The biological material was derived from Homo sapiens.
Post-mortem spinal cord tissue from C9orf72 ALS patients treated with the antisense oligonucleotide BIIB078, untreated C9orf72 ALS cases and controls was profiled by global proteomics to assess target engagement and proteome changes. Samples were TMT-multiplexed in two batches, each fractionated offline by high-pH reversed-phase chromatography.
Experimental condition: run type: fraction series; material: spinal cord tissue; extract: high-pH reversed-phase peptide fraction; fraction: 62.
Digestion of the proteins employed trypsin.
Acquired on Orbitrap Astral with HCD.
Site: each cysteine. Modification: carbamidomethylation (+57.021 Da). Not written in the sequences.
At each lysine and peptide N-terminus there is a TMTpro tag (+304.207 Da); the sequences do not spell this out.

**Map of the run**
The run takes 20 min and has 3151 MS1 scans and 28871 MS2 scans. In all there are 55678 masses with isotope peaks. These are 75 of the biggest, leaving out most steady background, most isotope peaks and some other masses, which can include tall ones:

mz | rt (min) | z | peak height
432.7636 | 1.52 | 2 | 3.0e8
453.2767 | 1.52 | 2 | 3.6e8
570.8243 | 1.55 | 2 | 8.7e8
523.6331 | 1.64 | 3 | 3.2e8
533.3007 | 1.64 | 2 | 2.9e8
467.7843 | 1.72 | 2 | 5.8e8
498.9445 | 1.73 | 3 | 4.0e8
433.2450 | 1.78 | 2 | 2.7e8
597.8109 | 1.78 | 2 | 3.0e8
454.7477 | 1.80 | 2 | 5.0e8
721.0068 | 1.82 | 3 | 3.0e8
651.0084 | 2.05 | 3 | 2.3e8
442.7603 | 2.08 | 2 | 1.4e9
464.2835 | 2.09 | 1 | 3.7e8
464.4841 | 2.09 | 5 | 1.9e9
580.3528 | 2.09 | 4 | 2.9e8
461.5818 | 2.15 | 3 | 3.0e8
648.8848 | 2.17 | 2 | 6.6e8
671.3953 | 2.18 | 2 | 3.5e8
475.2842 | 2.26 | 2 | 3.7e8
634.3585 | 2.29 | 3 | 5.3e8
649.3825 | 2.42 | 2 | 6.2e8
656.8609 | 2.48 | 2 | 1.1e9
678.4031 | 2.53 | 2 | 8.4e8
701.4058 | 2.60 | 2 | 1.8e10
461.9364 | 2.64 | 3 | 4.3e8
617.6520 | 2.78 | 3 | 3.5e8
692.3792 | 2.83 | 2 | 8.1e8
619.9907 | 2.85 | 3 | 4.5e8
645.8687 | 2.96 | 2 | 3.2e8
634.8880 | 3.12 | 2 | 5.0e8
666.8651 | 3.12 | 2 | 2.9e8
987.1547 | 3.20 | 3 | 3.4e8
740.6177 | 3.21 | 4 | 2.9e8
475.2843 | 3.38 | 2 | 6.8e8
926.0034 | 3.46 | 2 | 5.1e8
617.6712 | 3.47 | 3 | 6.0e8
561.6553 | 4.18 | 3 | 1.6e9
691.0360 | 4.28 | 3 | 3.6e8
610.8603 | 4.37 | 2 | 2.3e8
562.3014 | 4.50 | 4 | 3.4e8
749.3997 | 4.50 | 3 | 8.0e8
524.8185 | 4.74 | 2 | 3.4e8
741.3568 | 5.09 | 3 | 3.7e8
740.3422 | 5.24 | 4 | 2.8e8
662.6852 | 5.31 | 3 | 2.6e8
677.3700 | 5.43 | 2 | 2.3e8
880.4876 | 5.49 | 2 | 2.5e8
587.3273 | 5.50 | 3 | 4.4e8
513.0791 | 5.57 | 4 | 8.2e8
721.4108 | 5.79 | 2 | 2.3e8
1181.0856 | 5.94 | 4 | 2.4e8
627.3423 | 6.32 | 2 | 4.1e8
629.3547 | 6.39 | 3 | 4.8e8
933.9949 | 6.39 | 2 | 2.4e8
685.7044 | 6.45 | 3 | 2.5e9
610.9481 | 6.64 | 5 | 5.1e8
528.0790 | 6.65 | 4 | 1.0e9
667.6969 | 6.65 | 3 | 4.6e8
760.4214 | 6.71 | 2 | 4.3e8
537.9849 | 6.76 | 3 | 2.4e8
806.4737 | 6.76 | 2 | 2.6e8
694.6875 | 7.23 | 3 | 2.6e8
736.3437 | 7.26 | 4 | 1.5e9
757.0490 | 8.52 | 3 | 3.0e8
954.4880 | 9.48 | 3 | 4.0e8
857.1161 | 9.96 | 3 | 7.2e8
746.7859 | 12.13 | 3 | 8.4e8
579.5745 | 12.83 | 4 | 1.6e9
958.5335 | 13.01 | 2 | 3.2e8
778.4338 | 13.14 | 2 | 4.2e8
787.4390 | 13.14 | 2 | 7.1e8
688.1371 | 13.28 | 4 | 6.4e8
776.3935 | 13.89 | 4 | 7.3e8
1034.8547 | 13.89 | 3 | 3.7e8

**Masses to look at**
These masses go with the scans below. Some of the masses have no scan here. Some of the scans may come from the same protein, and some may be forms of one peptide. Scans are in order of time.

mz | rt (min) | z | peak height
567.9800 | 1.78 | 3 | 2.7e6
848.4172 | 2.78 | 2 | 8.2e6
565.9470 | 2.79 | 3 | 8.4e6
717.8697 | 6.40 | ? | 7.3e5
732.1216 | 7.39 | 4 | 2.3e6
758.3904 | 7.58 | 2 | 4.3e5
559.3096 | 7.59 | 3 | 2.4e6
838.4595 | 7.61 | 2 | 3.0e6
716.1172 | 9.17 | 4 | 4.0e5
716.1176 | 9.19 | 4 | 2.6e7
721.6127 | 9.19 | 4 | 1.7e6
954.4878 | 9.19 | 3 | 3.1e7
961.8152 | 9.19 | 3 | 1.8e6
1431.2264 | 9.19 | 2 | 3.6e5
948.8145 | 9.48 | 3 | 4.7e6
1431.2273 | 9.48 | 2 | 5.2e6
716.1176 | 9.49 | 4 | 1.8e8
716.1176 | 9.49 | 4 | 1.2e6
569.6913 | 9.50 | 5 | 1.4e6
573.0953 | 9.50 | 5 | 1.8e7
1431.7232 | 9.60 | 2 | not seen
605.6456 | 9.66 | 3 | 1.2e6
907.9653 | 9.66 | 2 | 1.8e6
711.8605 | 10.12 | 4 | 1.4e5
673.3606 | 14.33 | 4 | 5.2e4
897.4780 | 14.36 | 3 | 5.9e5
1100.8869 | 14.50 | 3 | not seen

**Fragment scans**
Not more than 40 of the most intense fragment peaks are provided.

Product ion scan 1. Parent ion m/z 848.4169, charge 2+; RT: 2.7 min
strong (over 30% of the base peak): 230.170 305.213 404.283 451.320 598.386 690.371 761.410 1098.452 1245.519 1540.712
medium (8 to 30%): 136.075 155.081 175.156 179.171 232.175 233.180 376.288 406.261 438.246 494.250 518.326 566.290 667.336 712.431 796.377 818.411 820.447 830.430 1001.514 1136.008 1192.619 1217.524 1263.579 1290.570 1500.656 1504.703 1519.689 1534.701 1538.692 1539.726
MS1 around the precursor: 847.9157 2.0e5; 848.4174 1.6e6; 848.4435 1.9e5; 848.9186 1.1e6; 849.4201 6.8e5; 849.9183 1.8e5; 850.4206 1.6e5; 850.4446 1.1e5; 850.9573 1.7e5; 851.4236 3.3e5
Marked peaks: 451.320 = y1, 305.213 = cleaved tag, 1098.452 = b6, 598.386 = y2, 1245.519 = b7, 712.431 = y3, 406.261 = b1, 667.336 = a3, 1001.514 = y5, 1217.524 = a7, 1290.570 = y7, 566.290 = b2
Putative peptide: TCEECNFK
How sure: 0.99

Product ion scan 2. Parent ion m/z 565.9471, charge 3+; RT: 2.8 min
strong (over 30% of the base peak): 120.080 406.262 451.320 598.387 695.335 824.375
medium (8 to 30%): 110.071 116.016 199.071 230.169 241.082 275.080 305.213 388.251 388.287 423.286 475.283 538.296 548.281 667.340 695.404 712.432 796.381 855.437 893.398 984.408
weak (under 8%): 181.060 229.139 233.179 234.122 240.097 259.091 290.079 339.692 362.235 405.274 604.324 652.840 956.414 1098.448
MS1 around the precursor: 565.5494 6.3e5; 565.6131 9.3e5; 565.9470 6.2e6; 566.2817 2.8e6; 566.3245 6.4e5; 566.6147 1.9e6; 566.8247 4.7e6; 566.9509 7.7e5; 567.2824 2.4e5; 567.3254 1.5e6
The same neutral mass as scan 1, at another charge and at about the same time. The peaks in common include scan 1's b1, b6, y1, y2 and y3.
Marked peaks: 451.320 = y1, 695.335 = b3, 406.262 = b1, 598.387 = y2, 120.080 = imm. F, 824.375 = b4, 712.432 = y3, 695.404 = y3-NH3, 305.213 = cleaved tag, 667.340 = a3, 796.381 = a4, 984.408 = b5, 275.080 = int CN, 241.082 = int EE-H2O, 538.296 = a2, 855.437 = y4-NH3, 548.281 = b2-H2O, 290.079 = int CE, 1098.448 = b6, 956.414 = a5, 259.091 = int EE
Putative peptide: TCEECNFK
How sure: 0.99

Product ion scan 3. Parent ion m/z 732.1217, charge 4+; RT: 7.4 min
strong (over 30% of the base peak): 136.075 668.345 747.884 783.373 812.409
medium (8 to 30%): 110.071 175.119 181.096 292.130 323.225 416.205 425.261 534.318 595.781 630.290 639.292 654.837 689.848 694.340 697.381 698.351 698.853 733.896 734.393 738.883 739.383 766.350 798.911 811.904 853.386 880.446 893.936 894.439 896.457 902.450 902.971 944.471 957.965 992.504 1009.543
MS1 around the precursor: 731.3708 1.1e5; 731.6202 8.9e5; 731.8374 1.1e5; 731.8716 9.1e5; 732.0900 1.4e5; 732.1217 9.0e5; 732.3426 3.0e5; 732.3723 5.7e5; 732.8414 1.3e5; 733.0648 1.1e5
Marked peaks: 812.409 = b11^2, 136.075 = imm. Y, 783.373 = y7, 668.345 = y6, 747.884 = b10^2, 957.965 = b13^2, 896.457 = y8, 698.853 = b9^2 isotope, 698.351 = b9^2, 110.071 = imm. H, 894.439 = b12^2 isotope, 654.837 = b8^2, 893.936 = b12^2, 175.119 = y1, 739.383 = b10-H2O^2 isotope, 766.350 = y7-NH3, 292.130 = int YQ, 738.883 = b10-H2O^2, 425.261 = y3, 1009.543 = y9
Putative peptide: CERPLQGYSVEYQLLN[+0.9840]GGELHR with an M+2 precursor
How sure: 0.85

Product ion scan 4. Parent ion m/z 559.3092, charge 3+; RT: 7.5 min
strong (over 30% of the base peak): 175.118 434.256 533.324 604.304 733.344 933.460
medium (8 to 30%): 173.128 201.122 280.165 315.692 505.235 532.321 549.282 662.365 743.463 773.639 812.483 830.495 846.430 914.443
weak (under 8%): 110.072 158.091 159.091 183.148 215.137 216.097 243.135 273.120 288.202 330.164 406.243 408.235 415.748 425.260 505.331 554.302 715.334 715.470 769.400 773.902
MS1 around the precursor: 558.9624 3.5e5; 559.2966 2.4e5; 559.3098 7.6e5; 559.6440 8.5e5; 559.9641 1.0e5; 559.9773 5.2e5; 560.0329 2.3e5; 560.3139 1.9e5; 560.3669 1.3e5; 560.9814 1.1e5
Marked peaks: 533.324 = b2, 604.304 = y5, 434.256 = b1, 933.460 = y8, 733.344 = y6, 175.118 = y1, 505.235 = y4, 812.483 = b5-H2O, 743.463 = b4, 173.128 = int IS-CO, 830.495 = b5, 846.430 = y7, 201.122 = int IS, 715.334 = y6-H2O, 505.331 = a2, 243.135 = int LE, 330.164 = int SLE, 158.091 = y1-NH3, 215.137 = int LE-CO, 715.470 = a4, 273.120 = y2-NH3, 216.097 = int SQ
Putative peptide: EVPISLEVSQDR
How sure: 0.99

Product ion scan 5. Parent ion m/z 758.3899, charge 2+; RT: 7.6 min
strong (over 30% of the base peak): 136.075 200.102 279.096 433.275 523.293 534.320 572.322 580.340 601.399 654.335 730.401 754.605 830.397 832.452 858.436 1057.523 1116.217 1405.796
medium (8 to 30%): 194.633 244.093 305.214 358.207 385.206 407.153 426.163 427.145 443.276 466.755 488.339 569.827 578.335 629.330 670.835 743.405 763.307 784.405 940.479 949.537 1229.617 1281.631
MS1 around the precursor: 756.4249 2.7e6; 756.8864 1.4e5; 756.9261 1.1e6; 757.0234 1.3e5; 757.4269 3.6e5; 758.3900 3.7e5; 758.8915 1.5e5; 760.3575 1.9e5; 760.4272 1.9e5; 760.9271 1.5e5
Marked peaks: 580.340 = b2, 200.102 = y2-H2O, 433.275 = b1, 858.436 = b4, 136.075 = imm. Y, 1057.523 = b6, 407.153 = int YDQ, 743.405 = b3, 426.163 = int FYD, 305.214 = cleaved tag, 1281.631 = b8-NH3
Putative peptide: QFYDQALQQA
How sure: 0.98

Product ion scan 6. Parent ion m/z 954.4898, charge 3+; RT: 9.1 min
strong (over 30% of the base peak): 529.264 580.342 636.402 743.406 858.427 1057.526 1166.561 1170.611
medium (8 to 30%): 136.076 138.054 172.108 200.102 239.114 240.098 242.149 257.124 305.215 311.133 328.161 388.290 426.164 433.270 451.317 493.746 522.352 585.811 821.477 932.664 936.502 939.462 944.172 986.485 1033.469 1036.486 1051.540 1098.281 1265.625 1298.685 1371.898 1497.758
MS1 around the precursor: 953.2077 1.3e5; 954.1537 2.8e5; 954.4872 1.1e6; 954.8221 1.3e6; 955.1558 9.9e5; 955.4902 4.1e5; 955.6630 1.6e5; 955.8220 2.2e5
Compared with scan 5, the neutral mass is about 1345.68 Da heavier. Recurring here: scan 5's b1, b2, b3, b4 and b6.
Marked peaks: 1057.526 = b6, 580.342 = b2, 743.406 = b3, 1166.561 = y8, 858.427 = b4, 1170.611 = b7, 636.402 = y3, 257.124 = int QQ, 1265.625 = y9, 451.317 = y1, 433.270 = b1, 986.485 = b5, 242.149 = int LQ, 936.502 = y6, 136.076 = imm. Y, 1298.685 = b8, 1051.540 = y7, 522.352 = y2, 305.215 = cleaved tag, 200.102 = int QA, 426.164 = int FYD, 328.161 = int QQA, 821.477 = y5, 172.108 = int QA-CO, 1497.758 = b10
Putative peptide: QFYDQALQQAVVDDDANNAK
How sure: 0.99

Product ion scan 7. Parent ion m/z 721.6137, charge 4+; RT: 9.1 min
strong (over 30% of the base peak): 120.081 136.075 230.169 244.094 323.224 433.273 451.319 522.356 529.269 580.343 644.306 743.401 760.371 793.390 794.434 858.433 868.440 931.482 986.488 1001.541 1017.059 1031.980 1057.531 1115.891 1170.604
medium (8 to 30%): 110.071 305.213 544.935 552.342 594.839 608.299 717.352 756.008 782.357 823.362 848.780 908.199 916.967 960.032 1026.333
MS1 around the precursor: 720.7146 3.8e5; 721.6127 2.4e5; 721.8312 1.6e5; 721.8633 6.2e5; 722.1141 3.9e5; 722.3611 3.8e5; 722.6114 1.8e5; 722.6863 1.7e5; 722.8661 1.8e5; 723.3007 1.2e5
Relative to scan 6, the neutral mass is about 21.98 Da heavier. The peaks in common include scan 6's b2, b3, b4, b5, b6, b7, y1 and y2.
Marked peaks: 451.319 = y1, 433.273 = b1, 580.343 = b2, 986.488 = b5, 136.075 = imm. Y, 743.401 = b3, 858.433 = b4, 522.356 = y2, 644.306 = y9^2, 1057.531 = b6, 1170.604 = b7, 244.094 = int DQ, 120.081 = imm. F, 793.390 = y12^2, 552.342 = a2, 717.352 = p-NH3^4, 305.213 = cleaved tag
Putative peptide: QFYDQALQQAVVDDDANNAK + a sodium ion in place of a proton (+21.982 Da) (site open)
How sure: 0.90

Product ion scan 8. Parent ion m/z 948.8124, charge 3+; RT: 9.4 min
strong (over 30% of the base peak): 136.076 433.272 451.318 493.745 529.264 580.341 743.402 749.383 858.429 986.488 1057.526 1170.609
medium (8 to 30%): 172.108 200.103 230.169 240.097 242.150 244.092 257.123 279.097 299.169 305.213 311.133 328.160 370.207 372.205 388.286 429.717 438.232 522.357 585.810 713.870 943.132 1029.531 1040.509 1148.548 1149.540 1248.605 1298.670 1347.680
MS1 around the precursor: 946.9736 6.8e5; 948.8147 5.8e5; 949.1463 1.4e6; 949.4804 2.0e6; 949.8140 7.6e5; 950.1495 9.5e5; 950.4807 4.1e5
Marked peaks: 1057.526 = b6, 580.341 = b2, 433.272 = b1, 986.488 = b5, 743.402 = b3, 858.429 = b4, 1170.609 = b7, 451.318 = y1, 136.076 = imm. Y, 522.357 = y2, 257.123 = int QQ, 305.213 = cleaved tag, 244.092 = int DQ, 1248.605 = y9, 1298.670 = b8, 242.150 = int LQ, 328.160 = int QQA, 200.103 = int QA, 1149.540 = y8, 1347.680 = y10, 299.169 = int QAV, 1040.509 = b6-NH3, 1029.531 = a6, 172.108 = int QA-CO, 943.132 = p-NH3^3, 279.097 = int YD, 370.207 = int LQQ
Putative peptide: QFYDQALQQAVVDDDAN[-17.0265]NAK
How sure: 0.35
Other contenders: QFYDQALQQAVVDDDANN[-17.0265]AK, probability 0.35

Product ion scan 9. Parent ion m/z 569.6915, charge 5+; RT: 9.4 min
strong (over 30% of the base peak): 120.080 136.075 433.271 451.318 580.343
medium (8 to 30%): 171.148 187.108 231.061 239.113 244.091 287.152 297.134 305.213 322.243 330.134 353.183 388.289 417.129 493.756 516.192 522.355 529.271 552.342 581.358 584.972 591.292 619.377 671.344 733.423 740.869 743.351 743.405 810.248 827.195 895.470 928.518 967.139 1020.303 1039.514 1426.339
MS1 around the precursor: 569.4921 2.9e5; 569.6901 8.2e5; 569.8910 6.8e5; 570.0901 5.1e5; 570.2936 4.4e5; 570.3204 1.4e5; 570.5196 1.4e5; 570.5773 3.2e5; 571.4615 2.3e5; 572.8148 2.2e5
Marked peaks: 136.075 = imm. Y, 580.343 = b2, 433.271 = b1, 451.318 = y1, 120.080 = imm. F, 733.423 = y4, 743.405 = b3, 305.213 = cleaved tag, 619.377 = y3, 231.061 = int DD, 1039.514 = b6-H2O, 552.342 = a2, 244.091 = int DQ, 522.355 = y2
Putative peptide: QFYDQALQQAVVDDDANN[-17.0265]AK
How sure: 0.30

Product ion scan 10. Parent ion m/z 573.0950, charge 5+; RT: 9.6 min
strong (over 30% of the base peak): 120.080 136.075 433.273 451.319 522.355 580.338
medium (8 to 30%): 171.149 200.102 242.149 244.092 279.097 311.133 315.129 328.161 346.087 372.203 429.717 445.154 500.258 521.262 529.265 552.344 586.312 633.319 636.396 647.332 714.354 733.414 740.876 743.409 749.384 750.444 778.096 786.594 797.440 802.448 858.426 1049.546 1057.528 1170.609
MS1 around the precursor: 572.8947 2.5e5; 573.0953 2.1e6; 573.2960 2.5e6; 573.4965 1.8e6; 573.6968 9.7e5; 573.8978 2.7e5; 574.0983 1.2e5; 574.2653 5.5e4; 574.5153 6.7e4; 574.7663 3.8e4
The same neutral mass as scan 6, in a different charge state. The peaks in common include scan 6's b2, b3, b4, b6, b7, y1, y2 and y3.
Marked peaks: 136.075 = imm. Y, 451.319 = y1, 580.338 = b2, 433.273 = b1, 522.355 = y2, 120.080 = imm. F, 743.409 = b3, 858.426 = b4, 636.396 = y3, 733.414 = y4-NH3, 1057.528 = b6, 279.097 = int YD, 750.444 = y4, 315.129 = int DQA, 346.087 = int DDD, 1170.609 = b7, 244.092 = int DQ, 633.319 = y9^2, 242.149 = int LQ, 200.102 = int QA, 445.154 = int VDDD, 552.344 = a2, 328.161 = int QQA
Putative peptide: QFYDQALQQAVVDDDANNAK
How sure: 0.99

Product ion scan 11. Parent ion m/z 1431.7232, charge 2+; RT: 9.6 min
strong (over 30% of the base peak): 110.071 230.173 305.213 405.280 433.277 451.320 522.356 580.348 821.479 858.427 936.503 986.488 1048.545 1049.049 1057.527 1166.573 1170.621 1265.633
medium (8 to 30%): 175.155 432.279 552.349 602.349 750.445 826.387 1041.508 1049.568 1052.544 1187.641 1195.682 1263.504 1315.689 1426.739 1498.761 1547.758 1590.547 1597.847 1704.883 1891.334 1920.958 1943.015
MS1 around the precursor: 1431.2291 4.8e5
Marked peaks: 986.488 = b5, 451.320 = y1, 821.479 = y5, 1057.527 = b6, 522.356 = y2, 433.277 = b1, 405.280 = a1, 858.427 = b4, 1166.573 = y8, 1170.621 = b7, 1265.633 = y9, 936.503 = y6, 580.348 = b2, 305.213 = cleaved tag, 750.445 = y4, 1498.761 = b10, 1597.847 = b11, 552.349 = a2, 1547.758 = y12-NH3
Putative peptide: QFYDQALQQ[+0.9840]AVVDDDANNAK
How sure: 0.40
Other contenders: QFYDQALQ[+0.9840]QAVVDDDANNAK, probability 0.20; QFYDQALQQAVVDDDANNAK with an M+1 precursor, probability 0.10

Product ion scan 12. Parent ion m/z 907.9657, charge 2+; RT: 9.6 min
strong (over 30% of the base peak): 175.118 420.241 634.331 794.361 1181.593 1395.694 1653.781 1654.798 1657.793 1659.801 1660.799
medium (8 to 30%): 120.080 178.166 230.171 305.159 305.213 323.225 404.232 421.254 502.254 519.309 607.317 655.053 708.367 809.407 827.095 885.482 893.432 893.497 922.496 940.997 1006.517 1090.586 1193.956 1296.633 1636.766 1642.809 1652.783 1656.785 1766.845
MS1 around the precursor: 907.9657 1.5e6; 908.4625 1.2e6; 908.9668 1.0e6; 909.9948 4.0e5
Marked peaks: 1181.593 = y10, 1395.694 = y12, 420.241 = b1, 175.118 = y1, 794.361 = b4, 634.331 = b3, 893.432 = b5, 1296.633 = y11, 421.254 = y3, 305.159 = y2-NH3, 922.496 = y8, 809.407 = y7, 519.309 = b2, 1006.517 = b6, 404.232 = y3-NH3, 305.213 = cleaved tag, 708.367 = y6, 120.080 = imm. F, 607.317 = y5
Putative peptide: DVDCVLTTGEVFR
How sure: 0.99

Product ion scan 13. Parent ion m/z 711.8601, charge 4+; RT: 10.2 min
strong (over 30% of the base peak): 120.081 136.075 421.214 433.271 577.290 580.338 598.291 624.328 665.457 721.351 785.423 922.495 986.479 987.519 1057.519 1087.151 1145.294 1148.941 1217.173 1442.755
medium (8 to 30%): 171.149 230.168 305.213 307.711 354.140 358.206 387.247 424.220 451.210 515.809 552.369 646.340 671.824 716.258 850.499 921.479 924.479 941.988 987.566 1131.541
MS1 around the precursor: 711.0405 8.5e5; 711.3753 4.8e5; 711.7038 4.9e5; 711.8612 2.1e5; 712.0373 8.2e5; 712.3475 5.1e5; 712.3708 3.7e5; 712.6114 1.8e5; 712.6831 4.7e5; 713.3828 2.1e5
Marked peaks: nothing assigned
Putative peptide: unidentified

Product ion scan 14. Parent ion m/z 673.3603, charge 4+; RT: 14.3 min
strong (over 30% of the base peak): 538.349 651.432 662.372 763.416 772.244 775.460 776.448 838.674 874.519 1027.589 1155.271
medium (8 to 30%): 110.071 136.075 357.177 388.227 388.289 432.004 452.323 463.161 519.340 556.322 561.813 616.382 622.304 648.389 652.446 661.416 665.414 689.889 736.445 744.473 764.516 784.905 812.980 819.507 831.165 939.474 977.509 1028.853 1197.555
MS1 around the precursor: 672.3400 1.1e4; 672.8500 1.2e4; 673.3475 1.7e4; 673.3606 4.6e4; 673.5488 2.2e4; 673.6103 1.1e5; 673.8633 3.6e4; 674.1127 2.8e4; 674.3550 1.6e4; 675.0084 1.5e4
Marked peaks: 763.416 = b4, 538.349 = y2, 651.432 = y3, 648.389 = b3, 136.075 = imm. Y, 977.509 = b6, 357.177 = int AGLD, 764.516 = y4, 519.340 = b2
Putative peptide: LTEDVDVSDEAGLDYLLSK
How sure: 0.90

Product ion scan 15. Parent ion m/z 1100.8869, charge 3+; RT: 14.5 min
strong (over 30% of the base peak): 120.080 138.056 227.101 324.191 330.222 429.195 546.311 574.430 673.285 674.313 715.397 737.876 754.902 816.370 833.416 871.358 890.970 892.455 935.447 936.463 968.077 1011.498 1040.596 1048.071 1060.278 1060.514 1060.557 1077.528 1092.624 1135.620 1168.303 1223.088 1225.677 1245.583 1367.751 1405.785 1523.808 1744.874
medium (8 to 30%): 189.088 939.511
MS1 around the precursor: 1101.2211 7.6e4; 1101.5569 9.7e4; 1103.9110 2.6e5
Marked peaks: 1245.583 = y10, 120.080 = imm. F, 816.370 = y13^2, 574.430 = a3
Putative peptide: ALLEGESNPEIVIWAEHVENMPSEFR
How sure: 0.60

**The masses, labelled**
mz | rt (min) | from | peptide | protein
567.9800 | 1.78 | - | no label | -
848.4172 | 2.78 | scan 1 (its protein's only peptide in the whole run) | TCEECNFK | ITGB4 (rests on one peptide)
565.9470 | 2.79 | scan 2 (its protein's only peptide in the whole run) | TCEECNFK | ITGB4 (rests on one peptide)
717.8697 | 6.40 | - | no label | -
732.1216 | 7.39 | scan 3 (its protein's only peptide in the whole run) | CERPLQGYSVEYQLLN[+0.9840]GGELHR with an M+2 precursor | ITGB4 (rests on one peptide)
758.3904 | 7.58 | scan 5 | QFYDQALQQA | CD81
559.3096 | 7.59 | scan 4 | EVPISLEVSQDR | SYNM
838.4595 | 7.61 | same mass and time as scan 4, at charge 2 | EVPISLEVSQDR | SYNM
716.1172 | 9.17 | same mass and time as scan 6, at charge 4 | QFYDQALQQAVVDDDANNAK | CD81
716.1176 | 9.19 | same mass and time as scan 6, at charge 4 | QFYDQALQQAVVDDDANNAK | CD81
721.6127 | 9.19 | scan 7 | QFYDQALQQAVVDDDANNAK, carrying a sodium ion in place of a proton (+21.982 Da) at an undetermined site | CD81
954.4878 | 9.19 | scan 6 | QFYDQALQQAVVDDDANNAK | CD81
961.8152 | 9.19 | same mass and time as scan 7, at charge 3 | QFYDQALQQAVVDDDANNAK and a sodium ion in place of a proton (+21.982 Da), position not fixed by the fragments | CD81
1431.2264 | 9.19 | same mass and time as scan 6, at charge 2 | QFYDQALQQAVVDDDANNAK | CD81
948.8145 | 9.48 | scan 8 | QFYDQALQQAVVDDDAN[-17.0265]NAK (only a guess) | CD81, if the peptide is right
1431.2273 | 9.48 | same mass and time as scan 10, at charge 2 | QFYDQALQQAVVDDDANNAK | CD81
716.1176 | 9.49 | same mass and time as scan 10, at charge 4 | QFYDQALQQAVVDDDANNAK | CD81
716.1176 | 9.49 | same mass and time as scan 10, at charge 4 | QFYDQALQQAVVDDDANNAK | CD81
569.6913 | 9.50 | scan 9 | QFYDQALQQAVVDDDANN[-17.0265]AK (only a guess) | CD81, if the peptide is right
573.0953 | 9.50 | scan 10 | QFYDQALQQAVVDDDANNAK | CD81
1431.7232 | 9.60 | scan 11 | QFYDQALQQ[+0.9840]AVVDDDANNAK (only a guess) | CD81, if the peptide is right
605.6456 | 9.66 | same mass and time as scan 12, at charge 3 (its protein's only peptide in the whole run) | DVDCVLTTGEVFR | CIAO3 (rests on one peptide)
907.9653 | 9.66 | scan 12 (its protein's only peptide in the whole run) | DVDCVLTTGEVFR | CIAO3 (rests on one peptide)
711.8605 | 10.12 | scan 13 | no label | -
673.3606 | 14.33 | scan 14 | LTEDVDVSDEAGLDYLLSK | SYNM
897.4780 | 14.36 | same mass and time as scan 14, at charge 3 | LTEDVDVSDEAGLDYLLSK | SYNM
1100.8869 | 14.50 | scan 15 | ALLEGESNPEIVIWAEHVENMPSEFR (uncertain) | SYNM, if the peptide is right

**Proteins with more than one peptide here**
- Scans 1, 2 and 3: 2 peptides of Integrin beta-4 (ITGB4, P16144). These scans cover residues 647-654 and 1553-1574 of its 1822 residues.
- Scans 4 and 14: 2 peptides of Synemin (SYNM, O15061). These scans cover residues 576-587 and 692-710 of its 1565 residues. Scan 15 may belong here too.
- Scans 5, 6, 7 and 10: 2 peptides of CD81 antigen (CD81, P60033). These scans cover residues 125-144 of its 236 residues. Scans 8, 9 and 11 may belong here too.